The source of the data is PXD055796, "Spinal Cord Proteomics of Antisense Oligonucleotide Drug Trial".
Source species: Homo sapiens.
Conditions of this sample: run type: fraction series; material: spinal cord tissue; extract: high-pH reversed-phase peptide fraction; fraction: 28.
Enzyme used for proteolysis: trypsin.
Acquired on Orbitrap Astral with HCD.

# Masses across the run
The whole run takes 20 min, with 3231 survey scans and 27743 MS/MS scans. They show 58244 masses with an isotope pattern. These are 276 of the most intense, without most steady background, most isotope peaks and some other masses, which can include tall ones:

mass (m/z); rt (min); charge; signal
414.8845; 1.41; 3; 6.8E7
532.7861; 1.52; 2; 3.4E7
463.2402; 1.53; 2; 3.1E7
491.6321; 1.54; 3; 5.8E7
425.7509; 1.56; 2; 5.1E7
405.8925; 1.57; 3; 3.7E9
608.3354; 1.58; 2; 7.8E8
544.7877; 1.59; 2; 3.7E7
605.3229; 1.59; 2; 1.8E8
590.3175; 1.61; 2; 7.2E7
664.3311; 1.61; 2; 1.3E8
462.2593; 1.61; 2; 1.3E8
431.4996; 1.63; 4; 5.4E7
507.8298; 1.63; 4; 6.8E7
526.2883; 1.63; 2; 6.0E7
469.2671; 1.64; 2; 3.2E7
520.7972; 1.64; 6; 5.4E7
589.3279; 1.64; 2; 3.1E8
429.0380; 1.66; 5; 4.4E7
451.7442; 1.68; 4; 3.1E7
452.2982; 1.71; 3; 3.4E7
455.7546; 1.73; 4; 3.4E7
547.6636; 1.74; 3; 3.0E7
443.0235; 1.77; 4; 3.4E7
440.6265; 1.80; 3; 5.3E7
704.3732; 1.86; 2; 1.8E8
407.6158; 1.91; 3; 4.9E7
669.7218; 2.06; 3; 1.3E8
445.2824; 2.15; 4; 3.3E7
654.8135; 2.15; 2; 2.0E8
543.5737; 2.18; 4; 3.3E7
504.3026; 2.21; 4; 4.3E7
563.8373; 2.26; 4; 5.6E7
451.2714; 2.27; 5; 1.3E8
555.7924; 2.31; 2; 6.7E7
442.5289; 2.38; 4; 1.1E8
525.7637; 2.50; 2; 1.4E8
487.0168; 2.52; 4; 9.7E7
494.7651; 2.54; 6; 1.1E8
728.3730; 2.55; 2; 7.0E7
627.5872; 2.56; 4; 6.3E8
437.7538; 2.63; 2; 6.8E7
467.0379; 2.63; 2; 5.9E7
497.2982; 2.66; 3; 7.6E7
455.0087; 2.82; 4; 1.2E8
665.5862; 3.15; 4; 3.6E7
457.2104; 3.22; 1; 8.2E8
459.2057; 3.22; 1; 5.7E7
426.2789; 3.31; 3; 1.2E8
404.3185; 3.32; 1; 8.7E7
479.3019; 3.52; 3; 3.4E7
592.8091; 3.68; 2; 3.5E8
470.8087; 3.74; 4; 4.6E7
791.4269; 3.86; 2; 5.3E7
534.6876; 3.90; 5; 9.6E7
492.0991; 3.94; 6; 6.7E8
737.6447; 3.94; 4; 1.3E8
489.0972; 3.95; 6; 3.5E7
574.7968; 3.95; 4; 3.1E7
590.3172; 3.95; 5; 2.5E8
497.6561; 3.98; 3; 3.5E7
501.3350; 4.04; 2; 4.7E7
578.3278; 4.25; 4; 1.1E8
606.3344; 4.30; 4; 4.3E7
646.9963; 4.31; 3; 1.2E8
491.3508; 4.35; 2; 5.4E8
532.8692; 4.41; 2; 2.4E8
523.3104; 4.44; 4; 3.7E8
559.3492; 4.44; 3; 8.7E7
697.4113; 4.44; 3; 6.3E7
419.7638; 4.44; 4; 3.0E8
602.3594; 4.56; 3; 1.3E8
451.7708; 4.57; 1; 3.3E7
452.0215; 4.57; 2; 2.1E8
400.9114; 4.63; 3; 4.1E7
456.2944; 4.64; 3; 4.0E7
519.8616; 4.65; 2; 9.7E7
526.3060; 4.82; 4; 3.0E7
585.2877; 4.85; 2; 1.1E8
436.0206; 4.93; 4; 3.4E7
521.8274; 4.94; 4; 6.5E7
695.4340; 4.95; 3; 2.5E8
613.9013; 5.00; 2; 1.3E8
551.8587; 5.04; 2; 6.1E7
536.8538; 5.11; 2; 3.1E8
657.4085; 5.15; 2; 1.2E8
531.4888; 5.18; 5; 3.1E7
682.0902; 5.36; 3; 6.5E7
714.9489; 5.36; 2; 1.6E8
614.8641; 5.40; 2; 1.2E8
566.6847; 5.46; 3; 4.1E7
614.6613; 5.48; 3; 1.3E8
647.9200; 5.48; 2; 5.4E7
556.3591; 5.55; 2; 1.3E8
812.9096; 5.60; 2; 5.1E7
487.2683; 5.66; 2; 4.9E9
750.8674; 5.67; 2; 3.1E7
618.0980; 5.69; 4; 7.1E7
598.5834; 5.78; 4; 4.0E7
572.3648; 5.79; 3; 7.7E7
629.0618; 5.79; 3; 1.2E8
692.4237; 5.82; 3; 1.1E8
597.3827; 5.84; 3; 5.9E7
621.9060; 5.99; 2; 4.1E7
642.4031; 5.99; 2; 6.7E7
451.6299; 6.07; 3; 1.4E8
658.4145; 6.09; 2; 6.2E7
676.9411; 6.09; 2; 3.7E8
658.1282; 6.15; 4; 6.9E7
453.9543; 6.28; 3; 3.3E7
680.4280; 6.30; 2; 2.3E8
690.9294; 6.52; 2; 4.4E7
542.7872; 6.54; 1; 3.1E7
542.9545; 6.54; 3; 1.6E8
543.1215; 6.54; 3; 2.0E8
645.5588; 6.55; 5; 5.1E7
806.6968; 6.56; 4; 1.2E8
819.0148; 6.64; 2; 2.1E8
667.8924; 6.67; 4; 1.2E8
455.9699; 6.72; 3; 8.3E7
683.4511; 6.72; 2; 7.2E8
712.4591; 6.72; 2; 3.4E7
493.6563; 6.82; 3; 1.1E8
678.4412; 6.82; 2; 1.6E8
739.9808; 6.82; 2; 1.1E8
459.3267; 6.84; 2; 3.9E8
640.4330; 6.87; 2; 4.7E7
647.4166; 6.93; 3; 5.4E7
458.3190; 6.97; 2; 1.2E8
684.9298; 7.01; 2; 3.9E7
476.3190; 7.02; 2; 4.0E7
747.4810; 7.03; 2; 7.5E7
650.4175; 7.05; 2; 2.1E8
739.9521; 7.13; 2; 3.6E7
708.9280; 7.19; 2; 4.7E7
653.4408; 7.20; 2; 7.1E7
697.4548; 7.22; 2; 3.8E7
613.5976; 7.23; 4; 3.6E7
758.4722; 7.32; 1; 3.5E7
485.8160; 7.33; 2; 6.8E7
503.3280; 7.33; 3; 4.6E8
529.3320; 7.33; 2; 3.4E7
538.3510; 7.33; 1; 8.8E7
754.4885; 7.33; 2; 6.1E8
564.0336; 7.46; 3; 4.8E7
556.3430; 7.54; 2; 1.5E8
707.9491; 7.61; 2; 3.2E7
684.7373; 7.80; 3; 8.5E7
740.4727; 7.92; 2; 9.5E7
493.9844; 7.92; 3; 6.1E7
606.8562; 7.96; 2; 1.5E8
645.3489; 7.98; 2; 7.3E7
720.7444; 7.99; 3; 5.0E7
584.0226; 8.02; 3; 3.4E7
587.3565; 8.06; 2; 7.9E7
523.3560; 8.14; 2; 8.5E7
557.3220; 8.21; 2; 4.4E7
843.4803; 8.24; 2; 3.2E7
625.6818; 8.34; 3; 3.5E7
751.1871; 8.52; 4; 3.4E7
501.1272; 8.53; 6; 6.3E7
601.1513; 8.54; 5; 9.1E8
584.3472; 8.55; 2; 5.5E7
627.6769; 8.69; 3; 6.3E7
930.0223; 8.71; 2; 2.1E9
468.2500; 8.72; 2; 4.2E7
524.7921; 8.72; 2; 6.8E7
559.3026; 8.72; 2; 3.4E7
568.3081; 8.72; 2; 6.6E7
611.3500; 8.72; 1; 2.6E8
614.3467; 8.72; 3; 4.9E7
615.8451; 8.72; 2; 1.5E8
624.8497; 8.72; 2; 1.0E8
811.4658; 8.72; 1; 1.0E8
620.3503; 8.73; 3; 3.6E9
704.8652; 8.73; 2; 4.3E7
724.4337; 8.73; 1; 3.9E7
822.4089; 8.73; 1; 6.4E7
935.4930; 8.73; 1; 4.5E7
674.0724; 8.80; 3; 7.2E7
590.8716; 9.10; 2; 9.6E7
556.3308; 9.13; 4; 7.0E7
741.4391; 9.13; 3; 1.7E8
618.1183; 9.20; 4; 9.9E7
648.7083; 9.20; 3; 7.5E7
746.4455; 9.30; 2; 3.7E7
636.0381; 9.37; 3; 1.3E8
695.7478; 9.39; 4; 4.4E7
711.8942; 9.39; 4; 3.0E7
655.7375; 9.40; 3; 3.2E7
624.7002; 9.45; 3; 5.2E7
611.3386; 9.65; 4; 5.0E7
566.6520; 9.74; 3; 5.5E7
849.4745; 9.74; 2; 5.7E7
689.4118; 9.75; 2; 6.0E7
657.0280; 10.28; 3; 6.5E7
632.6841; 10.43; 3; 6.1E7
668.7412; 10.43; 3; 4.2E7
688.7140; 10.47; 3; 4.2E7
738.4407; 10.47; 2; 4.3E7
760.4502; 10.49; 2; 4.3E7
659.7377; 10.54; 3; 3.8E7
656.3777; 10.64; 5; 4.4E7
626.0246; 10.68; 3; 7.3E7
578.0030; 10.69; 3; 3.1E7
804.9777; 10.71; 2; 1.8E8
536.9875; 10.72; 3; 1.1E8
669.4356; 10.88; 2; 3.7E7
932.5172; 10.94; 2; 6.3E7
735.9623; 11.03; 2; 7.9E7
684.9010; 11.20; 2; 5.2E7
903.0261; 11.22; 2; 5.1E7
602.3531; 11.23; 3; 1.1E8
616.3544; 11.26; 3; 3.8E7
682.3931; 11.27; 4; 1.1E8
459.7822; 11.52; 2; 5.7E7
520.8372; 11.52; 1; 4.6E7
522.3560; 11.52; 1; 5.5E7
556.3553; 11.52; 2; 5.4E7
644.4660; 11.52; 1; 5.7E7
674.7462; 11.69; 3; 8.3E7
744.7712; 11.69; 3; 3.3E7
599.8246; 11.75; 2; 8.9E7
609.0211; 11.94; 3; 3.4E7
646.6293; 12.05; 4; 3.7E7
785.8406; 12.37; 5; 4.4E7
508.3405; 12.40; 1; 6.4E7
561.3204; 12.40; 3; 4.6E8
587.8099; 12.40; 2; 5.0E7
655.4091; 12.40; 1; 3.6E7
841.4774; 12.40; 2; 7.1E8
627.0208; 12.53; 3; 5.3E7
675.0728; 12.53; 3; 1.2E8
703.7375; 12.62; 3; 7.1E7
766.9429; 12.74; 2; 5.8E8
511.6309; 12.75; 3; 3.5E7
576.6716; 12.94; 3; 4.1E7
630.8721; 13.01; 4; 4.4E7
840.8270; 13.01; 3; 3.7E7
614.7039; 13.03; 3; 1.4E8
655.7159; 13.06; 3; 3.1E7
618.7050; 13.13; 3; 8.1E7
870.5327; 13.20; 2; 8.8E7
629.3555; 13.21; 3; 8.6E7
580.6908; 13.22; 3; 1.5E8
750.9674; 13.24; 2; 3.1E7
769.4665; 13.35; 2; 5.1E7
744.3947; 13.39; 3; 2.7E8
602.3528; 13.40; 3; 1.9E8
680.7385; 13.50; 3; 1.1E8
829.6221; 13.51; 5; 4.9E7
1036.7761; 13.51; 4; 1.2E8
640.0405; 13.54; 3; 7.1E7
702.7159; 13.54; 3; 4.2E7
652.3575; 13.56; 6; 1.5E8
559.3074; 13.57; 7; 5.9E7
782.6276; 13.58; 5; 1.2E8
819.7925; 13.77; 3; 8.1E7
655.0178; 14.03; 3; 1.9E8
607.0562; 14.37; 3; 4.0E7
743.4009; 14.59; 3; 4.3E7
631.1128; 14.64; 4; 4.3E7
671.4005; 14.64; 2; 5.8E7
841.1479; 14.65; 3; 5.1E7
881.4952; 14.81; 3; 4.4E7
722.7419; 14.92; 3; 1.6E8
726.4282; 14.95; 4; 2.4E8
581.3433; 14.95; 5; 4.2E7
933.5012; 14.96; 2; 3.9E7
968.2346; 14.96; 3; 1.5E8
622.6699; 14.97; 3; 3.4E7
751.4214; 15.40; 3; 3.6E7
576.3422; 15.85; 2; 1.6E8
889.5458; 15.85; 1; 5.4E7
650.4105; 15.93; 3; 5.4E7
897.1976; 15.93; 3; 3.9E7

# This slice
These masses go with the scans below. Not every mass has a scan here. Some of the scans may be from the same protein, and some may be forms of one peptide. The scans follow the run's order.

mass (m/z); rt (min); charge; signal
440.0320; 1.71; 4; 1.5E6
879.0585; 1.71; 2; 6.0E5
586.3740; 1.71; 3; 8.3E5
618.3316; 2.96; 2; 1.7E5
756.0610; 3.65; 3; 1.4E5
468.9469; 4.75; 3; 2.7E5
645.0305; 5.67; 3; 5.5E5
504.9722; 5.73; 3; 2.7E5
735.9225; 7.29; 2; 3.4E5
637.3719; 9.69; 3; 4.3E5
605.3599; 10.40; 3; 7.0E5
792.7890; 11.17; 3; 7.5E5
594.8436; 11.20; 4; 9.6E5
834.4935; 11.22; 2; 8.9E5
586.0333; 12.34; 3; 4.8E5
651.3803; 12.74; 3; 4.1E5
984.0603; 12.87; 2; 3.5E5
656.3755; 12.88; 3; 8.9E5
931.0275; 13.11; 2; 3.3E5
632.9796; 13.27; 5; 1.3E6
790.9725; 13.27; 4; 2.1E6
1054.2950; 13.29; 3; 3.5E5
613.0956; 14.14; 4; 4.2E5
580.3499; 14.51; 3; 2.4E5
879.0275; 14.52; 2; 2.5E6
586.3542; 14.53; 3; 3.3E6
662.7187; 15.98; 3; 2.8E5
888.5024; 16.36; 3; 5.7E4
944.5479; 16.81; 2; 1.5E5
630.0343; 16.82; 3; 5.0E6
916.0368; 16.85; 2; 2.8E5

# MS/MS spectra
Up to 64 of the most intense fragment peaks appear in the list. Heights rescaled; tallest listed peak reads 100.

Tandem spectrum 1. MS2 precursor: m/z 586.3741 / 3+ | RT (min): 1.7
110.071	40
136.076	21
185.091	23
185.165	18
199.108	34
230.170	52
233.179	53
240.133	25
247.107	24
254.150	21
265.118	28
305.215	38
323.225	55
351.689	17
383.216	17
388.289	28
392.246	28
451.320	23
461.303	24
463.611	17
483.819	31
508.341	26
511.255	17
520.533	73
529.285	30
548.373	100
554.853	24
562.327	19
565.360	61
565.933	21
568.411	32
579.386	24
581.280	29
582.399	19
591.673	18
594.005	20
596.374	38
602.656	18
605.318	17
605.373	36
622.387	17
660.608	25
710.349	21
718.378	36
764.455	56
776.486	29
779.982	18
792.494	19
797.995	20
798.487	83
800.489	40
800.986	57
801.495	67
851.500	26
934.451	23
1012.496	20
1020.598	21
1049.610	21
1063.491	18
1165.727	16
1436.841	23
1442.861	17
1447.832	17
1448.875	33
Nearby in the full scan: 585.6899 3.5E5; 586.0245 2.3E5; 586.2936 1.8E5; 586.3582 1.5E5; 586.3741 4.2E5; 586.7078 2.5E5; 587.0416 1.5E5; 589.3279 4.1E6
Match: (tmtpro)-K(tmtpro)ATGAATPK(tmtpro)
Confidence: strong
Lower-ranked matches: none found
Protein: Histone H1.4 (H1-4, P10412)
Marked peaks:
* 305.215 = intact tag
* 451.320 = y_1
* 483.819 = b_4^2+
* 548.373 = y_2
* 554.853 = b_6^2+
* 596.374 = b_7-H2O^2+
* 605.373 = b_7^2+
* 1020.598 = y_8

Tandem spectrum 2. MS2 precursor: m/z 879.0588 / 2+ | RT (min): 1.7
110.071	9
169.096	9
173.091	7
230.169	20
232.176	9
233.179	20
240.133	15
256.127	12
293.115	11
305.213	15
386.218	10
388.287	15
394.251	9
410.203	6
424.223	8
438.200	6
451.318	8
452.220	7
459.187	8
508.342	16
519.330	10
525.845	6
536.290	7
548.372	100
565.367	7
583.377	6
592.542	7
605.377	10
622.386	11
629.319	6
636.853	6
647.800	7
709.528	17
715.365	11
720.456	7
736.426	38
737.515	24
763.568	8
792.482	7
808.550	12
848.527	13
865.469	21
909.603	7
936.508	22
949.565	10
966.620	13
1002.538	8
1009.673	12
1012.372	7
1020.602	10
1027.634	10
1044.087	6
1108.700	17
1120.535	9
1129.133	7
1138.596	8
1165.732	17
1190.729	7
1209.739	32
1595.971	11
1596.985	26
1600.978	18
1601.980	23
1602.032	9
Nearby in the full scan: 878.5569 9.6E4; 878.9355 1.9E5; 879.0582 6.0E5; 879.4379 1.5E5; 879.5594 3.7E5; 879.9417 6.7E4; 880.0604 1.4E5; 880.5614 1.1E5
Same neutral mass as scan 1, in a different charge state and at about the same time. Shared peaks include scan 1's b_7^2+, y_1, y_2 and y_8.
Match: (tmtpro)-K(tmtpro)ATGAATPK(tmtpro)
Confidence: very strong
Lower-ranked matches: none found
Protein: Histone H1.4 (H1-4, P10412)
Marked peaks:
* 305.213 = intact tag
* 451.318 = y_1
* 519.330 = b_5^2+
* 548.372 = y_2
* 605.377 = b_7^2+
* 709.528 = a_1
* 720.456 = y_4
* 737.515 = b_1
* 808.550 = b_2
* 848.527 = y_6
* 909.603 = b_3
* 949.565 = y_7
* 966.620 = b_4
* 1020.602 = y_8
* 1108.700 = b_6
* 1209.739 = b_7

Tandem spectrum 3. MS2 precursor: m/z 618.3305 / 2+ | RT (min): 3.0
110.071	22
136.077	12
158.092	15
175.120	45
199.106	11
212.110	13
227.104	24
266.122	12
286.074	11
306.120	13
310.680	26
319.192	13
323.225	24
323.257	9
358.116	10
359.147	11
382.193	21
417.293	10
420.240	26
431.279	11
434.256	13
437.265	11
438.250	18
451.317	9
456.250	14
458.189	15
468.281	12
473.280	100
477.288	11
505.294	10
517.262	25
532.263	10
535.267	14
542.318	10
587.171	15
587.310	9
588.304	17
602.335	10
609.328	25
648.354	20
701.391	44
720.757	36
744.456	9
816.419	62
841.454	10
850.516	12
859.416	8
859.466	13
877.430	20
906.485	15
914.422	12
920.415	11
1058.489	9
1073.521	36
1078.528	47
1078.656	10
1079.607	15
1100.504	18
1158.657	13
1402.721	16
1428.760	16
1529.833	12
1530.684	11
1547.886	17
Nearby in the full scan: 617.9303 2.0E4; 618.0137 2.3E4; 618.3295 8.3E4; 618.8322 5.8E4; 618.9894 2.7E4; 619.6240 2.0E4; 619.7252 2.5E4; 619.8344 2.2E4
Match: (tmtpro)-DDIDNIAR
Confidence: very strong
Lower-ranked matches: none found
Protein: SWI/SNF-related matrix-associated actin-dependent regulator of chromatin subfamily A member 1 (SMARCA1, P28370)
Marked peaks:
* 158.092 = y_1-NH3
* 175.120 = y_1
* 420.240 = b_1
* 456.250 = y_4-NH3
* 458.189 = int. DIDN
* 473.280 = y_4
* 517.262 = b_2-H2O
* 535.267 = b_2
* 588.304 = y_5
* 609.328 = prec-H2O^2+
* 648.354 = b_3
* 701.391 = y_6
* 816.419 = y_7
* 859.416 = b_5-H2O
* 877.430 = b_5

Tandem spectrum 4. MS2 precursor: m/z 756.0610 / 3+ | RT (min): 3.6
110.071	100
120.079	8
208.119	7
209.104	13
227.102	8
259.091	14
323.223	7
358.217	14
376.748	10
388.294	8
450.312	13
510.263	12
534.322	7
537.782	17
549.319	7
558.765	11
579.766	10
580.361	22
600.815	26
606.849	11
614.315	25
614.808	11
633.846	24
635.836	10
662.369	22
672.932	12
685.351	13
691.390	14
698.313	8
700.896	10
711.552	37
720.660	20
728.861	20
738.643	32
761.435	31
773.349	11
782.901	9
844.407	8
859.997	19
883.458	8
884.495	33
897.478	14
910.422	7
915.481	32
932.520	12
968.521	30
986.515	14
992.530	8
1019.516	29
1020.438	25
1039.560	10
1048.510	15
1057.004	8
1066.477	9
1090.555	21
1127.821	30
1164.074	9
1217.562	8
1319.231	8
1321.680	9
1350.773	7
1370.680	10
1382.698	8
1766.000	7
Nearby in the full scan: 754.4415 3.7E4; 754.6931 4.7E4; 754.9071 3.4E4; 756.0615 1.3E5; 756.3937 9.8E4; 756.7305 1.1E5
Match: (tmtpro)-ELDVEEAHAASTEEK(tmtpro)
Confidence: very strong
Lower-ranked matches: none found
Protein: m7GpppX diphosphatase (DCPS, Q96C86)
Marked peaks:
* 110.071 = imm(H)
* 580.361 = y_2
* 614.315 = b_8^2+
* 662.369 = b_3
* 685.351 = b_10^2+
* 691.390 = y_3-H2O
* 728.861 = b_11^2+
* 761.435 = b_4
* 897.478 = y_5
* 968.521 = y_6
* 1019.516 = b_6
* 1039.560 = y_7
* 1090.555 = b_7

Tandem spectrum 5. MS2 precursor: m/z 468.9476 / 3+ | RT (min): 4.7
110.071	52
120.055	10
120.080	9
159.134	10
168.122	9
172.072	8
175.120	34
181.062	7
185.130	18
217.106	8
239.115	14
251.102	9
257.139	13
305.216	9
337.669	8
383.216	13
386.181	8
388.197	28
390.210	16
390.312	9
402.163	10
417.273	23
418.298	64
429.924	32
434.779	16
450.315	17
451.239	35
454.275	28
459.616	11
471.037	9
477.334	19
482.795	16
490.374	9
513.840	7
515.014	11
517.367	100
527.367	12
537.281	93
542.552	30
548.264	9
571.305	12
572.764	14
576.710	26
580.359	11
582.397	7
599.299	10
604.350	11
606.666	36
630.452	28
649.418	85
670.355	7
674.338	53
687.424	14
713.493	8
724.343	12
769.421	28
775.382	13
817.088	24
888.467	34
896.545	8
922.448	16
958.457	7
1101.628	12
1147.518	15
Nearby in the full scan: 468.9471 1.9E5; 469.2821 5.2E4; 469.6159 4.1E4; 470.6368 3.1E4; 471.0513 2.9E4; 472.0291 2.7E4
Match: (tmtpro)-LVLTHFSQR
Confidence: very strong
Lower-ranked matches: none found
Protein: Zinc phosphodiesterase ELAC protein 1 (ELAC1, Q9H777)
Marked peaks:
* 110.071 = imm(H)
* 120.080 = imm(F)
* 175.120 = y_1
* 239.115 = int. TH
* 305.216 = intact tag
* 337.669 = y_5^2+
* 386.181 = int. THF
* 388.197 = y_6^2+
* 390.210 = y_3
* 418.298 = b_1
* 434.779 = b_5^2+
* 517.367 = b_2
* 537.281 = y_4
* 630.452 = b_3
* 674.338 = y_5
* 713.493 = b_4-H2O
* 775.382 = y_6
* 888.467 = y_7

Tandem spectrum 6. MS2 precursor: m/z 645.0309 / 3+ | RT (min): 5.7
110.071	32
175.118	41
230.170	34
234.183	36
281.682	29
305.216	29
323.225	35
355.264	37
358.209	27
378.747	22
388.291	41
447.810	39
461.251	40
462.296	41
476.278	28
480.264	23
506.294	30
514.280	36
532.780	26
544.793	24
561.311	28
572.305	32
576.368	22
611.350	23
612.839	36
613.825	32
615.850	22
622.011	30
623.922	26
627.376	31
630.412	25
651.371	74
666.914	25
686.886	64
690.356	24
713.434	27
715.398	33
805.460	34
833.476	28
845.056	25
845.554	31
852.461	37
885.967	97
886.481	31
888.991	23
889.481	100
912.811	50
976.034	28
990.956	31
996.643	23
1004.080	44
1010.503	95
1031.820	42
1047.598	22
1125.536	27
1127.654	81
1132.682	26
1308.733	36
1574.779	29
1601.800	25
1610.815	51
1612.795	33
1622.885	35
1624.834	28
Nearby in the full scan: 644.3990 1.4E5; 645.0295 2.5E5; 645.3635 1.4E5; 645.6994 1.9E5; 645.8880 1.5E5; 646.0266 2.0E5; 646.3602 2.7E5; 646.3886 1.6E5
Match: (tmtpro)-K(tmtpro)ADGSYAAWLSR
Confidence: very strong
Lower-ranked matches: none found
Protein: Complement C4-A (C4A, P0C0L4) (or a close relative)
Marked peaks:
* 175.118 = y_1
* 305.216 = intact tag
* 358.209 = y_3-NH3
* 462.296 = b_3^2+
* 561.311 = y_4
* 615.850 = b_6^2+
* 651.371 = b_7^2+
* 686.886 = b_8^2+
* 1010.503 = y_9
* 1125.536 = y_10

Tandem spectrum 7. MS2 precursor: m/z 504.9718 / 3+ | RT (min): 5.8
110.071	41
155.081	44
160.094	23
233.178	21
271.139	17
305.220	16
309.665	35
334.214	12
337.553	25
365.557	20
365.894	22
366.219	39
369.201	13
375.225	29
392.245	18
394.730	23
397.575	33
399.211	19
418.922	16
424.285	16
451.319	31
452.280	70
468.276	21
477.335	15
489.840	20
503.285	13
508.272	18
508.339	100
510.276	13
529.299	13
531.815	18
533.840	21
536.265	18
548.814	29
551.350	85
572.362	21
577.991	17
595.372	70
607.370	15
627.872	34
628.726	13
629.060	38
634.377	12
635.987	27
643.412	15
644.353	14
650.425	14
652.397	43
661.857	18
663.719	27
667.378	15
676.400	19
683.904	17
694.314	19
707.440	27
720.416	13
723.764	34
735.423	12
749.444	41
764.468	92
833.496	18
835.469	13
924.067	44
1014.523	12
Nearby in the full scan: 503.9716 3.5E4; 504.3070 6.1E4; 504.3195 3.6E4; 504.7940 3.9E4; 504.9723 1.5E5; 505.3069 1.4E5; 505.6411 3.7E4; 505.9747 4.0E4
Match: (tmtpro)-FVVGGPGSGK(tmtpro)
Confidence: very strong
Lower-ranked matches: none found
Protein: Adenylate kinase isoenzyme 1 (AK1, P00568)
Marked peaks:
* 155.081 = int. GP
* 366.219 = y_5-H2O^2+
* 375.225 = y_5^2+
* 394.730 = y_6-H2O^2+
* 424.285 = a_1
* 451.319 = y_1
* 452.280 = b_1
* 508.339 = y_2
* 551.350 = b_2
* 595.372 = y_3
* 634.377 = y_4-H2O
* 650.425 = b_3
* 652.397 = y_4
* 707.440 = b_4
* 749.444 = y_5
* 764.468 = b_5

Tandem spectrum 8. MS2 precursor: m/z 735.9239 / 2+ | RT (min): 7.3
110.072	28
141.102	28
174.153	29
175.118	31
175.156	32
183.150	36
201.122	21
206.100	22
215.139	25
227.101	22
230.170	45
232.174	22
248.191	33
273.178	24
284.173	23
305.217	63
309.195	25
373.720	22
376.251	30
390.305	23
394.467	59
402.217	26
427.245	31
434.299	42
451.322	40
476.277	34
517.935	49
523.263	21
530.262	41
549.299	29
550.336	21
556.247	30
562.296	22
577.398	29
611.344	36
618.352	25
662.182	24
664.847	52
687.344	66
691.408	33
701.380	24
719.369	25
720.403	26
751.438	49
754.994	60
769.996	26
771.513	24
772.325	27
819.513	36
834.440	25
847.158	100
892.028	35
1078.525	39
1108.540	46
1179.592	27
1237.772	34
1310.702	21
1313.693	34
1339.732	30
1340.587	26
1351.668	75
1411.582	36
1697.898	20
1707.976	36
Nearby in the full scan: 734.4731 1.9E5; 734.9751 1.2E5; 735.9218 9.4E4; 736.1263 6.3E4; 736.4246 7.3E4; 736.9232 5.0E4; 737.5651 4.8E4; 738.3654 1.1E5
Match: (tmtpro)-GNLMGGWK(tmtpro)
Confidence: strong
Lower-ranked matches: none found
Protein: Cerebellin-1 (CBLN1, P23435) (or a close relative)
Marked peaks:
* 434.299 = y_1-NH3
* 451.322 = y_1
* 476.277 = b_2
* 720.403 = b_4
* 751.438 = y_4
* 834.440 = b_6

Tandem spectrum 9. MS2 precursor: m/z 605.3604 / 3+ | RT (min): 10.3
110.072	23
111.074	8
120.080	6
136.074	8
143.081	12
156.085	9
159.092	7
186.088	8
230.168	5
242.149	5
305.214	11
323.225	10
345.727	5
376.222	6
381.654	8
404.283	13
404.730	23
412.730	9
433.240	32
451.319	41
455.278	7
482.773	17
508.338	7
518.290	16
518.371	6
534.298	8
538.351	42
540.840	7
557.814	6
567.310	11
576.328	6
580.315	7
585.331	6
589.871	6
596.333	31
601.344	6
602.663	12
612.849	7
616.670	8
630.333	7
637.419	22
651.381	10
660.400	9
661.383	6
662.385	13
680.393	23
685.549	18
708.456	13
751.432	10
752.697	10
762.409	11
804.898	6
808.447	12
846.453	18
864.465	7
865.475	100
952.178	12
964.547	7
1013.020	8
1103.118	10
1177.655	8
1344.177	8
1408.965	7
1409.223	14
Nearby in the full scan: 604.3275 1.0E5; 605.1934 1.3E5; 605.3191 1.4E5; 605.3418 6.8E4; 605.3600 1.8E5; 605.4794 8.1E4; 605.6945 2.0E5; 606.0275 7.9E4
Match: (tmtpro)-DFLAGGVAAAVSK(tmtpro)
Confidence: very strong
Lower-ranked matches: none found
Protein: ADP/ATP translocase 1 (SLC25A4, P12235)
Marked peaks:
* 120.080 = imm(F)
* 186.088 = int. AGG
* 242.149 = int. LAG
* 305.214 = intact tag
* 345.727 = y_4-H2O^2+
* 451.319 = y_1
* 538.351 = y_2
* 567.310 = b_2
* 637.419 = y_3
* 662.385 = b_3-H2O
* 680.393 = b_3
* 708.456 = y_4
* 751.432 = b_4
* 808.447 = b_5
* 865.475 = b_6
* 964.547 = b_7
* 1177.655 = b_10

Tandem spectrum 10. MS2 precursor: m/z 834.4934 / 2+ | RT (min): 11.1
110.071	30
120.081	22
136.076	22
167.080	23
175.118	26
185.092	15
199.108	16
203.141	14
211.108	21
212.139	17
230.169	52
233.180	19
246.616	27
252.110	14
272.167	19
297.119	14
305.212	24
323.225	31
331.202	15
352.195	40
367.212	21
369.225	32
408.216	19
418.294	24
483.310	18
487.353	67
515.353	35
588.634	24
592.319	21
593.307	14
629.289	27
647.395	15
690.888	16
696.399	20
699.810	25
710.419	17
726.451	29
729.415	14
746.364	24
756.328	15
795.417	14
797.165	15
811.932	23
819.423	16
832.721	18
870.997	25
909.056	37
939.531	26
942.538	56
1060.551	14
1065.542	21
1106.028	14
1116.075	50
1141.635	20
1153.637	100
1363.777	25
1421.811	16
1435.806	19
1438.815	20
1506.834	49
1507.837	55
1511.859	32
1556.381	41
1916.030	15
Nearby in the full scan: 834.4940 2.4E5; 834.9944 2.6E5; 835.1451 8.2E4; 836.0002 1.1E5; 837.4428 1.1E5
Match: (tmtpro)-PLPNPSYLLPPR
Confidence: moderate
Lower-ranked matches: none found
Protein: Alpha-internexin (INA, Q16352), if the peptide is right
Marked peaks:
* 136.076 = imm(Y)
* 175.118 = y_1
* 272.167 = y_2
* 305.212 = intact tag
* 352.195 = y_3-NH3
* 369.225 = y_3
* 487.353 = a_2
* 515.353 = b_2
* 726.451 = b_4
* 942.538 = y_8
* 1153.637 = y_10

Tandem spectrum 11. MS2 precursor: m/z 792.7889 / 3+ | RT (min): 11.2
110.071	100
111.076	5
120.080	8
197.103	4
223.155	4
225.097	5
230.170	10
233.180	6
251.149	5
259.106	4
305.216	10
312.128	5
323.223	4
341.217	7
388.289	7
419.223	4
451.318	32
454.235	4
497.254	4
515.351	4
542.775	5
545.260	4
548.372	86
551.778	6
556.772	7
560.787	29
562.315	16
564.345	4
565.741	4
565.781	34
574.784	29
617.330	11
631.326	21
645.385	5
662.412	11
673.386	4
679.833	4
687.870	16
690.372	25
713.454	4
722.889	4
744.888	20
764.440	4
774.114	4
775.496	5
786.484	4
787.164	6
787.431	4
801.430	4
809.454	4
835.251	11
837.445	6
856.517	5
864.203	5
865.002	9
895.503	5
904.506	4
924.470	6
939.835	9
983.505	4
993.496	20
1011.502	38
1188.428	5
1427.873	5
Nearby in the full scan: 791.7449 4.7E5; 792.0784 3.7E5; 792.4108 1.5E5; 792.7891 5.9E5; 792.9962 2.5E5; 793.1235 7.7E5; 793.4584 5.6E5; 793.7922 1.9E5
Match: (tmtpro)-EGAQFSSHLINLLNPK(tmtpro)
Confidence: very strong
Lower-ranked matches: none found
Protein: Phospholipase A-2-activating protein (PLAA, Q9Y263)
Marked peaks:
* 110.071 = imm(H)
* 111.076 = imm(H) M+1
* 120.080 = imm(F)
* 197.103 = int. SH-CO
* 223.155 = int. HL-CO
* 225.097 = int. SH
* 251.149 = int. HL
* 305.216 = intact tag
* 312.128 = int. SSH
* 341.217 = int. LIN
* 451.318 = y_1
* 548.372 = y_2
* 562.315 = b_3
* 565.781 = b_8-H2O^2+
* 574.784 = b_8^2+
* 631.326 = b_9^2+
* 645.385 = y_3-NH3
* 662.412 = y_3
* 687.870 = b_10^2+
* 690.372 = b_4
* 744.888 = b_11^2+
* 775.496 = y_4
* 801.430 = b_12^2+
* 837.445 = b_5
* 924.470 = b_6
* 983.505 = a_7
* 993.496 = b_7-H2O
* 1011.502 = b_7

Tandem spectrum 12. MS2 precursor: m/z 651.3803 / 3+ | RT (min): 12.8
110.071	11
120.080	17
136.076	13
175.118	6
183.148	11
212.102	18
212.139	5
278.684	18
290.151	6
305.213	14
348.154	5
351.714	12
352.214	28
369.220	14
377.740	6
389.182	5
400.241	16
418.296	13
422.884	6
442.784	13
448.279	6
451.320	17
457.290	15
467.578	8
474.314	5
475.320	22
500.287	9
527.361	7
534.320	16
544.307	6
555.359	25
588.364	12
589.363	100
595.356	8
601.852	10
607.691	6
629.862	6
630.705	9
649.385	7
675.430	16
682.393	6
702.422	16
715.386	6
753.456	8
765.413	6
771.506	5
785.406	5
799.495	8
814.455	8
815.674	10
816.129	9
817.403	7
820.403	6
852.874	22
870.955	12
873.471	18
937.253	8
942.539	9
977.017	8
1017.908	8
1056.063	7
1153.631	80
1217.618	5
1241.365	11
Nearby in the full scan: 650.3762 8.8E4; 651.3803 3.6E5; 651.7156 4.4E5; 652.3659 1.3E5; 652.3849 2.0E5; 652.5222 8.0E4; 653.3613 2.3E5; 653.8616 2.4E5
Match: (tmtpro)-GLNPLPNPSYLLPPR
Confidence: weak
Lower-ranked matches: none found
Protein: Alpha-internexin (INA, Q16352), if the peptide is right
Marked peaks:
* 136.076 = imm(Y)
* 175.118 = y_1
* 305.213 = intact tag
* 348.154 = int. PSY
* 369.220 = y_3
* 475.320 = b_2
* 589.363 = b_3
* 682.393 = y_12^2+
* 771.506 = a_5
* 799.495 = b_5
* 942.539 = y_8
* 1153.631 = y_10

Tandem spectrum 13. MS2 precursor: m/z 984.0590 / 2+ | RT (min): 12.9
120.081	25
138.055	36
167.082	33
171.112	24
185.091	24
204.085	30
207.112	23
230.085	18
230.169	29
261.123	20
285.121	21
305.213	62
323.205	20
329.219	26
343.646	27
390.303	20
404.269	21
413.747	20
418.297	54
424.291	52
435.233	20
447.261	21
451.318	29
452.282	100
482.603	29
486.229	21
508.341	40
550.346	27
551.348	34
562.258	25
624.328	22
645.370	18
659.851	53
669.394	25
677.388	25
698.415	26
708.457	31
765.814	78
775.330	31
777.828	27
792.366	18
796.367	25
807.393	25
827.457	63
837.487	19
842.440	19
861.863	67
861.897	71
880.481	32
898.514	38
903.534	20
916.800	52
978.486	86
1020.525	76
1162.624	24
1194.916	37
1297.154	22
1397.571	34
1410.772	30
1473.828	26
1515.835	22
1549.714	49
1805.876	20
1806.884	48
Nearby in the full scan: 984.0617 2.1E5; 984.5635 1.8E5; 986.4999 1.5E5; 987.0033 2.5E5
Match: (tmtpro)-FVFEAPYTLSGK(tmtpro)
Confidence: very strong
Lower-ranked matches: none found
Protein: Dedicator of cytokinesis protein 11 (DOCK11, Q5JSL3)
Marked peaks:
* 120.081 = imm(F)
* 305.213 = intact tag
* 424.291 = a_1
* 451.318 = y_1
* 452.282 = b_1
* 508.341 = y_2
* 551.348 = b_2
* 698.415 = b_3
* 708.457 = y_4
* 827.457 = b_4
* 880.481 = b_5-H2O
* 1515.835 = y_11

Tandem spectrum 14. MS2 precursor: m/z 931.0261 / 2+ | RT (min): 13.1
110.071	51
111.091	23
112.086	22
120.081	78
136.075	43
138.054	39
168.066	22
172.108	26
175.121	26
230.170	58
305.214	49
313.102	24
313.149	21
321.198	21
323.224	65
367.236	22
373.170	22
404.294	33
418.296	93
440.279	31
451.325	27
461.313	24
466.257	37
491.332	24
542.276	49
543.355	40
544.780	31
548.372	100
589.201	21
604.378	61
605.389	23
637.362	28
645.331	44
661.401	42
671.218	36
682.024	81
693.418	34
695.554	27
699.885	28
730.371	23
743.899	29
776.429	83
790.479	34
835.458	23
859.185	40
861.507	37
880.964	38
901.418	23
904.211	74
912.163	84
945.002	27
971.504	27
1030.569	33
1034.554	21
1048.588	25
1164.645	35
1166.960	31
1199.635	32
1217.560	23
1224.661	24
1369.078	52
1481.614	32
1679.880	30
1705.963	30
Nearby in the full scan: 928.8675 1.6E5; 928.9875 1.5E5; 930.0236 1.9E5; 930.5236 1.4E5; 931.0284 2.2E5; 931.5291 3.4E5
Match: (tmtpro)-LWGDIYFNPK(tmtpro)
Confidence: very strong
Lower-ranked matches: none found
Protein: 116 kDa U5 small nuclear ribonucleoprotein component (EFTUD2, Q15029)
Marked peaks:
* 120.081 = imm(F)
* 136.075 = imm(Y)
* 305.214 = intact tag
* 418.296 = b_1
* 451.325 = y_1
* 548.372 = y_2
* 604.378 = b_2
* 661.401 = b_3
* 776.429 = b_4
* 1034.554 = b_6-H2O
* 1199.635 = b_7

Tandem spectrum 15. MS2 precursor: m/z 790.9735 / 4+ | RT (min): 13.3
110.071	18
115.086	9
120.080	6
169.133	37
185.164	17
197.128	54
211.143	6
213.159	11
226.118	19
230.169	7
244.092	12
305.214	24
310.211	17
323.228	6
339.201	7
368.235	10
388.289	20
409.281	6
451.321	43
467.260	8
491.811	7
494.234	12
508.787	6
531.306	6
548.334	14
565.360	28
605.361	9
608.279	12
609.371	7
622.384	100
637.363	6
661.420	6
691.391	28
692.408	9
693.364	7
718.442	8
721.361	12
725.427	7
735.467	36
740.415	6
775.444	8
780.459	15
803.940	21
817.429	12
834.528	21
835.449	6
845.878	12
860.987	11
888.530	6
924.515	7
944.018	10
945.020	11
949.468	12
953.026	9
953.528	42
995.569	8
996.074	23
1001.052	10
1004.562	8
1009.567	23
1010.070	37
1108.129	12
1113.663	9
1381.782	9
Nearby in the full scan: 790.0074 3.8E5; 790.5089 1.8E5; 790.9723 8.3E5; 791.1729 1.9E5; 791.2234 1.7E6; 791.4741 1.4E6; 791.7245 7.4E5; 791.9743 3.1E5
Match: NELHNLLDK(tmtpro)PQLQGIPVLVLGNK(tmtpro)
Confidence: very strong
Lower-ranked matches: none found
Protein: ADP-ribosylation factor-like protein 8A (ARL8A, Q96BM9) (or a close relative)
Marked peaks:
* 110.071 = imm(H)
* 169.133 = int. PV-CO
* 185.164 = int. VL-CO
* 197.128 = int. PV
* 211.143 = int. IP
* 213.159 = int. VL
* 226.118 = int. PQ
* 244.092 = b_2
* 305.214 = intact tag
* 310.211 = int. IPV
* 339.201 = int. PQL
* 368.235 = y_4^2+
* 409.281 = int. PVLV
* 451.321 = y_1
* 467.260 = int. PQLQ
* 494.234 = b_4
* 548.334 = y_2-NH3
* 565.360 = y_2
* 605.361 = y_3-NH3
* 608.279 = b_5
* 622.384 = y_3
* 637.363 = int. PQLQGI
* 661.420 = int. LDK(tmtpro)
* 691.391 = b_9^2+
* 693.364 = a_6
* 718.442 = y_4-NH3
* 721.361 = b_6
* 735.467 = y_4
* 803.940 = b_11^2+
* 817.429 = b_7-NH3
* 834.528 = y_5
* 924.515 = b_13^2+
* 944.018 = b_14-H2O^2+
* 949.468 = b_8
* 953.026 = b_14^2+
* 1001.052 = b_15-NH3^2+
* 1009.567 = b_15^2+
* 1010.070 = b_15^2+ M+1
* 1381.782 = b_9

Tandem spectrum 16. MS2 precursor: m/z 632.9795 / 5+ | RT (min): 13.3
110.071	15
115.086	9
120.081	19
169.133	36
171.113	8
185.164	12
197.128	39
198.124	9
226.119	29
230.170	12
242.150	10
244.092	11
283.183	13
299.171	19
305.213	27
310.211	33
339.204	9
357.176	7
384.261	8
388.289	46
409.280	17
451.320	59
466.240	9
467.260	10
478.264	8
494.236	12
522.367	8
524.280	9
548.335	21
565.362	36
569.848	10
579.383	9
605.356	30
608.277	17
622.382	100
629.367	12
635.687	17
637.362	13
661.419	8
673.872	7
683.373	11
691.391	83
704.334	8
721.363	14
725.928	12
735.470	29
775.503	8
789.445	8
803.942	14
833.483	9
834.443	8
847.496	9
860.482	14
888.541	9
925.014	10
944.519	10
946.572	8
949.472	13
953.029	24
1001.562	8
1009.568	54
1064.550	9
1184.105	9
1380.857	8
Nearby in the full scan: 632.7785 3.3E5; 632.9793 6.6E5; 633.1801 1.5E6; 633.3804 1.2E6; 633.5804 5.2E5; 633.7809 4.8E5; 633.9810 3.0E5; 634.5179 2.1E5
Same neutral mass as scan 15, at another charge and at about the same time. The peaks in common include that scan's b_9^2+, b_11^2+, b_14^2+, b_15^2+, y_1, y_2, y_3 and y_4.
Match: NELHNLLDK(tmtpro)PQLQGIPVLVLGNK(tmtpro)
Confidence: very strong
Lower-ranked matches: none found
Protein: ADP-ribosylation factor-like protein 8A (ARL8A, Q96BM9) (or a close relative)
Marked peaks:
* 110.071 = imm(H)
* 169.133 = int. PV-CO
* 171.113 = int. GI
* 197.128 = int. PV
* 198.124 = int. PQ-CO
* 226.119 = int. PQ
* 242.150 = int. QL
* 244.092 = b_2
* 283.183 = y_2^2+
* 299.171 = int. LQG
* 305.213 = intact tag
* 310.211 = int. IPV
* 339.204 = int. PQL
* 357.176 = b_3
* 409.280 = int. PVLV
* 451.320 = y_1
* 466.240 = b_8-H2O^2+
* 467.260 = int. PQLQ
* 494.236 = b_4
* 522.367 = int. PVLVL
* 524.280 = int. PQLQG
* 548.335 = y_2-NH3
* 565.362 = y_2
* 579.383 = int. PVLVLG
* 605.356 = y_3-NH3
* 608.277 = b_5
* 622.382 = y_3
* 635.687 = b_14^3+
* 637.362 = int. PQLQGI
* 661.419 = int. LDK(tmtpro)
* 691.391 = b_9^2+
* 704.334 = b_6-NH3
* 721.363 = b_6
* 735.470 = y_4
* 803.942 = b_11^2+
* 834.443 = b_7
* 860.482 = b_12^2+
* 944.519 = b_14-NH3^2+
* 949.472 = b_8
* 953.029 = b_14^2+
* 1009.568 = b_15^2+

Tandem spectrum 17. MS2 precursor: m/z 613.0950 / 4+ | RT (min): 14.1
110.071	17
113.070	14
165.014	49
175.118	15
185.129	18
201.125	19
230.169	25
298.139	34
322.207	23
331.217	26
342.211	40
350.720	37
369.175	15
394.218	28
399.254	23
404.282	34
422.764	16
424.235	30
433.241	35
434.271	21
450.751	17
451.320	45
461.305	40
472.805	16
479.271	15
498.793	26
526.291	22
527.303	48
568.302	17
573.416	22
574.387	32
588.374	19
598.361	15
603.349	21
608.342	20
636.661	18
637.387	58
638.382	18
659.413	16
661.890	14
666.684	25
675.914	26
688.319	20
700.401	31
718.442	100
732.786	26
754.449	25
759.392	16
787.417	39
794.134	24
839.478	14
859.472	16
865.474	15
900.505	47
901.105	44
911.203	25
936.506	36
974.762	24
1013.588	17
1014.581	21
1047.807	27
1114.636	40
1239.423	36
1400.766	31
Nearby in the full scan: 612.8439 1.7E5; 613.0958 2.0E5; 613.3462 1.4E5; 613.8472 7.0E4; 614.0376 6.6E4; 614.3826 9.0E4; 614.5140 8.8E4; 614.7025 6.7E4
Match: (tmtpro)-VGLSGM(ox)AIADVTLLSGFHALR selected as M+1
Confidence: very strong
Lower-ranked matches: none found
Protein: Complement C4-A (C4A, P0C0L4) (or a close relative)
Marked peaks:
* 110.071 = imm(H)
* 175.118 = y_1
* 342.211 = y_3-NH3
* 394.218 = y_7^2+
* 404.282 = b_1
* 450.751 = y_8^2+
* 461.305 = b_2
* 479.271 = y_4-NH3
* 574.387 = b_3
* 608.342 = prec-H2O^4+
* 718.442 = b_5
* 787.417 = y_7
* 865.474 = b_6
* 900.505 = y_8
* 936.506 = b_7
* 1013.588 = y_9
* 1114.636 = y_10

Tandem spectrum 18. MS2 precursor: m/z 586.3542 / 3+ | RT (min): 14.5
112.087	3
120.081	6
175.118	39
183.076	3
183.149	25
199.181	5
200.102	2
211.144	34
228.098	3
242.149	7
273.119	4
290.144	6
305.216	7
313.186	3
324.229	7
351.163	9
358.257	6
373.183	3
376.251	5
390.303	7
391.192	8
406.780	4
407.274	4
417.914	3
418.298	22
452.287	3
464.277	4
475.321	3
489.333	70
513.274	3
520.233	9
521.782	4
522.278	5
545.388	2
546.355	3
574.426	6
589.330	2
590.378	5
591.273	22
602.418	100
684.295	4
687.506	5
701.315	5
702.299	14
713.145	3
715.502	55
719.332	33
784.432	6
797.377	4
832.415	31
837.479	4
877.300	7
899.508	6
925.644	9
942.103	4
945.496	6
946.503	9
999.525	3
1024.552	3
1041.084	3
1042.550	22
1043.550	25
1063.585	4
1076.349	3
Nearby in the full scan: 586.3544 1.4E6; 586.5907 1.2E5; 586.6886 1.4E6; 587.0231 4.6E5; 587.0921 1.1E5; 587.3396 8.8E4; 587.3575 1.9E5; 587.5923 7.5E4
Match: (tmtpro)-IALLPLLQAETDR
Confidence: very strong
Lower-ranked matches: none found
Protein: NADH dehydrogenase [ubiquinone] 1 alpha subcomplex subunit 13 (NDUFA13, Q9P0J0)
Marked peaks:
* 112.087 = imm(R-NH3)
* 175.118 = y_1
* 183.149 = int. LP-CO
* 200.102 = int. QA
* 211.144 = int. LP
* 242.149 = int. LQ
* 273.119 = y_2-NH3
* 290.144 = y_2
* 305.216 = intact tag
* 313.186 = int. LQA
* 324.229 = int. LLP
* 351.163 = y_6-H2O^2+
* 373.183 = y_3-H2O
* 390.303 = a_1
* 391.192 = y_3
* 418.298 = b_1
* 452.287 = int. PLLQ
* 489.333 = b_2
* 513.274 = y_9-NH3^2+
* 520.233 = y_4
* 521.782 = y_9^2+
* 574.426 = a_3
* 591.273 = y_5
* 602.418 = b_3
* 687.506 = a_4
* 701.315 = y_6-H2O
* 702.299 = y_6-NH3
* 715.502 = b_4
* 719.332 = y_6
* 832.415 = y_7
* 925.644 = b_6
* 945.496 = y_8
* 1024.552 = y_9-H2O
* 1042.550 = y_9
* 1043.550 = y_9 M+1

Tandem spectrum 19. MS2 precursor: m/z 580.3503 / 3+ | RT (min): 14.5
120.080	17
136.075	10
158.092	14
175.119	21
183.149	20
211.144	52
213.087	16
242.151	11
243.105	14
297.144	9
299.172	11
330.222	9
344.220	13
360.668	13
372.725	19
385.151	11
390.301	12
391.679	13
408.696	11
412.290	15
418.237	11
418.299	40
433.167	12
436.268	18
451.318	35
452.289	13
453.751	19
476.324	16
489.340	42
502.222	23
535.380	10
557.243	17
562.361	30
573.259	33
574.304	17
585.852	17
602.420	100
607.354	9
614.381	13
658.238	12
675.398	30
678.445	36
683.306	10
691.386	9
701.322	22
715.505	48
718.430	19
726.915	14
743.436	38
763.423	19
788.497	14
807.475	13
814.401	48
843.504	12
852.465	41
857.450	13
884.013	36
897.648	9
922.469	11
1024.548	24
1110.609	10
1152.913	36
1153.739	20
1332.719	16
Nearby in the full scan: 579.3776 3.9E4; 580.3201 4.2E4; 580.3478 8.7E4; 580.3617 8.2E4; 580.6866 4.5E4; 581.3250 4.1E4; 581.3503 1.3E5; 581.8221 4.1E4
Match: (tmtpro)-IALLPLLQAET(-h2o)DR
Confidence: weak
Lower-ranked matches: (tmtpro)-IALLPLLQAETD(-h2o)R (very weak); (tmtpro)-IALLPLLQAE(-h2o)TDR (very weak)
Positional isomers that this scan does not fully resolve.
Protein: NADH dehydrogenase [ubiquinone] 1 alpha subcomplex subunit 13 (NDUFA13, Q9P0J0)
Marked peaks for the leading candidate:
* 158.092 = y_1-NH3
* 175.119 = y_1
* 243.105 = y_4-NH3^2+
* 390.301 = a_1
* 418.299 = b_1
* 452.289 = int. PLLQ
* 489.340 = b_2
* 502.222 = y_4
* 573.259 = y_5
* 602.420 = b_3
* 683.306 = y_6-H2O
* 701.322 = y_6
* 715.505 = b_4
* 814.401 = y_7
* 1024.548 = y_9

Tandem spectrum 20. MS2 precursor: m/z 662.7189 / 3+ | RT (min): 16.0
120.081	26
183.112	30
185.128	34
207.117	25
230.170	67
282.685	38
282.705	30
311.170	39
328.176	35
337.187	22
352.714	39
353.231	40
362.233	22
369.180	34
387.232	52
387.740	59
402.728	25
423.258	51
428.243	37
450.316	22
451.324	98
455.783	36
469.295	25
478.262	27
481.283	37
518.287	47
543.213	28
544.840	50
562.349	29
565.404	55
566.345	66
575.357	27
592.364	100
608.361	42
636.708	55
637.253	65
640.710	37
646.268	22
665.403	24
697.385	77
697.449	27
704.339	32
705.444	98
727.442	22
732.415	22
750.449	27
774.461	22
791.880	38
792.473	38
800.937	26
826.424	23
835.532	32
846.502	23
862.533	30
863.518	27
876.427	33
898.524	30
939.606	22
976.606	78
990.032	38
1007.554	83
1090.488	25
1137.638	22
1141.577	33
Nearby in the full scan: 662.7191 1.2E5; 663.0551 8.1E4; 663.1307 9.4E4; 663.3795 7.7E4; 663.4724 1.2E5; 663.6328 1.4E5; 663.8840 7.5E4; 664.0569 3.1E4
Match: (tmtpro)-SSLLSALLAEMDK(tmtpro)
Confidence: very strong
Lower-ranked matches: none found
Protein: Multidrug resistance-associated protein 1 (ABCC1, P33527)
Marked peaks:
* 451.324 = y_1
* 566.345 = y_2
* 592.364 = b_3
* 697.385 = y_3
* 705.444 = b_4
* 774.461 = b_5-H2O
* 792.473 = b_5
* 826.424 = y_4
* 863.518 = b_6
* 976.606 = b_7

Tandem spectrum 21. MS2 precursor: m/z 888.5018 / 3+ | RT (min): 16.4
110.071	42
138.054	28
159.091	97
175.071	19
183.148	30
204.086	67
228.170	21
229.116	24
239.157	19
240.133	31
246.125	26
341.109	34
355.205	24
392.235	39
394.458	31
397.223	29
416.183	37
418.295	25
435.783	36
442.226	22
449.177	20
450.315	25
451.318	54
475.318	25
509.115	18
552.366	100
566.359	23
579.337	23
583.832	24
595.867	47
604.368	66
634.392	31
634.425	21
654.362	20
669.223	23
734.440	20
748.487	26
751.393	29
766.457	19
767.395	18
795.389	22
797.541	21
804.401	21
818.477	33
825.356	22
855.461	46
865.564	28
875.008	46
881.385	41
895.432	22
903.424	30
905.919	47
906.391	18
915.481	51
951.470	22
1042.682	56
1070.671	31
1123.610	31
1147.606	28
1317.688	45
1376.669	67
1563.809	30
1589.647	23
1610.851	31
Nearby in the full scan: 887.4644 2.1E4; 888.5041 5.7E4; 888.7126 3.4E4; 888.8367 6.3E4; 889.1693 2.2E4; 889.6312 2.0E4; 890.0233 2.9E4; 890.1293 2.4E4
Match: (tmtpro)-LPILELSHIWELSDFDK(tmtpro)
Confidence: strong
Lower-ranked matches: none found
Protein: RalBP1-associated Eps domain-containing protein 1 (REPS1, Q96D71)
Marked peaks:
* 110.071 = imm(H)
* 159.091 = imm(W)
* 418.295 = b_1
* 451.318 = y_1
* 604.368 = b_8^2+
* 818.477 = b_11^2+
* 875.008 = b_12^2+
* 915.481 = y_5
* 1042.682 = a_7
* 1070.671 = b_7
* 1123.610 = y_16^2+

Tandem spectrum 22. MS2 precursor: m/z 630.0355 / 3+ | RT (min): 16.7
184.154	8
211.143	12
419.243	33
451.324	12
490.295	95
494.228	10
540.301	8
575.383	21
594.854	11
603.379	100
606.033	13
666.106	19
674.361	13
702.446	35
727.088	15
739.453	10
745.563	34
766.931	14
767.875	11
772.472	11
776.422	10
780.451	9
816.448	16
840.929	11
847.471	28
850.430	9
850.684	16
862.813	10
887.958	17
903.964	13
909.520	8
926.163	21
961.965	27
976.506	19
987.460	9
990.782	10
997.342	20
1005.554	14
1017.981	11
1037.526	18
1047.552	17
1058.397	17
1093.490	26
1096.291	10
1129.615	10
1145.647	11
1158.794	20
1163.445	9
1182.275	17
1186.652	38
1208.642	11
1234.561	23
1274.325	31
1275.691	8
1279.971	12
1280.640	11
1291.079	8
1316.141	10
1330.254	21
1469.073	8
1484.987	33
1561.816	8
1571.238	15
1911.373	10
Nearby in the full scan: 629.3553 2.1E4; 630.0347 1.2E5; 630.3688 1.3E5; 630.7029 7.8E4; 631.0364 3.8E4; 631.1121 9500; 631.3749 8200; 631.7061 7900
Match: (tmtpro)-GQLVPLETVLDMLR
Confidence: strong
Lower-ranked matches: none found
Protein: Adenylate kinase isoenzyme 1 (AK1, P00568)
Marked peaks:
* 419.243 = y_3
* 490.295 = b_2
* 540.301 = int. PLETV
* 575.383 = a_3
* 603.379 = b_3
* 702.446 = b_4
* 847.471 = y_7
* 976.506 = y_8
* 1186.652 = y_10

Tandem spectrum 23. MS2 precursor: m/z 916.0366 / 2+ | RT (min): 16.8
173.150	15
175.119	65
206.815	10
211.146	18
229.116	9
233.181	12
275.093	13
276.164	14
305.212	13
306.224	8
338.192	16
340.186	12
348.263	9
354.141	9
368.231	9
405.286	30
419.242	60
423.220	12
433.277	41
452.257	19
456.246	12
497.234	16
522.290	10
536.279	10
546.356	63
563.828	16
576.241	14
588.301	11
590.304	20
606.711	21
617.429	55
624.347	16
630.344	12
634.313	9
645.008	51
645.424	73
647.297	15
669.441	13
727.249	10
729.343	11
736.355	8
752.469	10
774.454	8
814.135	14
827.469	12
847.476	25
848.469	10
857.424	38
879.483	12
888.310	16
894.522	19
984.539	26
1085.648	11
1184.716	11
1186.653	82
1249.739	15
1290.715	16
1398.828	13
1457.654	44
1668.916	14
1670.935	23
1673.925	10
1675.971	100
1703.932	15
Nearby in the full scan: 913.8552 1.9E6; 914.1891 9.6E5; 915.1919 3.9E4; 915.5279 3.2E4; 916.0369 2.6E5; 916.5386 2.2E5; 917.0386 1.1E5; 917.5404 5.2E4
Relative to scan 22, the neutral mass is about 57.03 Da lighter. The two peak together, so the shorter may have broken off the longer in the ion source. Shared peaks include scan 22's y_3, y_7 and y_10. Moved by the same mass: that scan's b_2 to 433.277 (b_1 here), b_3 to 546.356 (b_2 here), b_4 to 645.424 (b_3 here).
Match: (tmtpro)-QLVPLETVLDMLR
Confidence: very strong
Lower-ranked matches: none found
Protein: Adenylate kinase isoenzyme 1 (AK1, P00568)
Marked peaks:
* 175.119 = y_1
* 305.212 = intact tag
* 340.186 = int. PLE
* 405.286 = a_1
* 419.242 = y_3
* 433.277 = b_1
* 546.356 = b_2
* 617.429 = a_3
* 645.424 = b_3
* 847.476 = y_7
* 1085.648 = b_7
* 1184.716 = b_8
* 1186.653 = y_10

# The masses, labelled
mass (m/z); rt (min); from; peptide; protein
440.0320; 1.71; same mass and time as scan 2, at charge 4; (tmtpro)-K(tmtpro)ATGAATPK(tmtpro); H1-4
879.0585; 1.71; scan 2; (tmtpro)-K(tmtpro)ATGAATPK(tmtpro); H1-4
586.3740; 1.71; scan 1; (tmtpro)-K(tmtpro)ATGAATPK(tmtpro); H1-4
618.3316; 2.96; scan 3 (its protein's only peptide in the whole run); (tmtpro)-DDIDNIAR; SMARCA1 (rests on one peptide)
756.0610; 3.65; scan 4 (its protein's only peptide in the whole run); (tmtpro)-ELDVEEAHAASTEEK(tmtpro); DCPS (rests on one peptide)
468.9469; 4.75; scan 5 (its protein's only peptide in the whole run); (tmtpro)-LVLTHFSQR; ELAC1 (rests on one peptide)
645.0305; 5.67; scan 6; (tmtpro)-K(tmtpro)ADGSYAAWLSR; C4A (or a close relative)
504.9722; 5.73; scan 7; (tmtpro)-FVVGGPGSGK(tmtpro); AK1
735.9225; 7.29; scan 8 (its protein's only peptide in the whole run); (tmtpro)-GNLMGGWK(tmtpro); CBLN1 (or a close relative) (rests on one peptide)
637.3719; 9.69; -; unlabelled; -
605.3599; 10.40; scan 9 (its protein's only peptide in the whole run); (tmtpro)-DFLAGGVAAAVSK(tmtpro); SLC25A4 (rests on one peptide)
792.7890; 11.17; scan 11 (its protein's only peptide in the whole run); (tmtpro)-EGAQFSSHLINLLNPK(tmtpro); PLAA (rests on one peptide)
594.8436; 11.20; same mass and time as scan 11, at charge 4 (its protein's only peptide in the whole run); (tmtpro)-EGAQFSSHLINLLNPK(tmtpro); PLAA (rests on one peptide)
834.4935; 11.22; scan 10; (tmtpro)-PLPNPSYLLPPR (uncertain); INA, if the peptide is right
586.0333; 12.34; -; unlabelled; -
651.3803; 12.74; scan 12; (tmtpro)-GLNPLPNPSYLLPPR (uncertain); INA, if the peptide is right
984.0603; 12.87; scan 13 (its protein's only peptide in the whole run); (tmtpro)-FVFEAPYTLSGK(tmtpro); DOCK11 (rests on one peptide)
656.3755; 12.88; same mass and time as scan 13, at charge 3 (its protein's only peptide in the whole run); (tmtpro)-FVFEAPYTLSGK(tmtpro); DOCK11 (rests on one peptide)
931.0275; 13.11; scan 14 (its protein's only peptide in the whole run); (tmtpro)-LWGDIYFNPK(tmtpro); EFTUD2 (rests on one peptide)
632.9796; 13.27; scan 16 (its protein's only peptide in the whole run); NELHNLLDK(tmtpro)PQLQGIPVLVLGNK(tmtpro); ARL8A (or a close relative) (rests on one peptide)
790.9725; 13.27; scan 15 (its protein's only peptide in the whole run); NELHNLLDK(tmtpro)PQLQGIPVLVLGNK(tmtpro); ARL8A (or a close relative) (rests on one peptide)
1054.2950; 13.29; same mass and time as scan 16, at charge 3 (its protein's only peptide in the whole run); NELHNLLDK(tmtpro)PQLQGIPVLVLGNK(tmtpro); ARL8A (or a close relative) (rests on one peptide)
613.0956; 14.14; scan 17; (tmtpro)-VGLSGM(ox)AIADVTLLSGFHALR selected as M+1; C4A (or a close relative)
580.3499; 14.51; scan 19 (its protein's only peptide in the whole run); (tmtpro)-IALLPLLQAET(-h2o)DR (site uncertain); NDUFA13 (rests on one peptide)
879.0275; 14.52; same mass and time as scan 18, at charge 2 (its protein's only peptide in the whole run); (tmtpro)-IALLPLLQAETDR; NDUFA13 (rests on one peptide)
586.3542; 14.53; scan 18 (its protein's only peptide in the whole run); (tmtpro)-IALLPLLQAETDR; NDUFA13 (rests on one peptide)
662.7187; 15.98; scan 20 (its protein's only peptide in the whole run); (tmtpro)-SSLLSALLAEMDK(tmtpro); ABCC1 (rests on one peptide)
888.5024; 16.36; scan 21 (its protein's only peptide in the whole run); (tmtpro)-LPILELSHIWELSDFDK(tmtpro); REPS1 (rests on one peptide)
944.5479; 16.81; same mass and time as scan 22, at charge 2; (tmtpro)-GQLVPLETVLDMLR; AK1
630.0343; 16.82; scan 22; (tmtpro)-GQLVPLETVLDMLR; AK1
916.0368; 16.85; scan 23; (tmtpro)-QLVPLETVLDMLR; AK1

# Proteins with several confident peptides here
- Scans 6 and 17: 2 peptides of Complement C4-A (C4A, P0C0L4). These scans cover residues 1061-1072 and 1478-1498 of its 1744 residues. Each could also come from a close relative.
- Scans 7, 22 and 23: 3 peptides of Adenylate kinase isoenzyme 1 (AK1, P00568). These scans cover residues 12-21 and 64-77 of its 194 residues.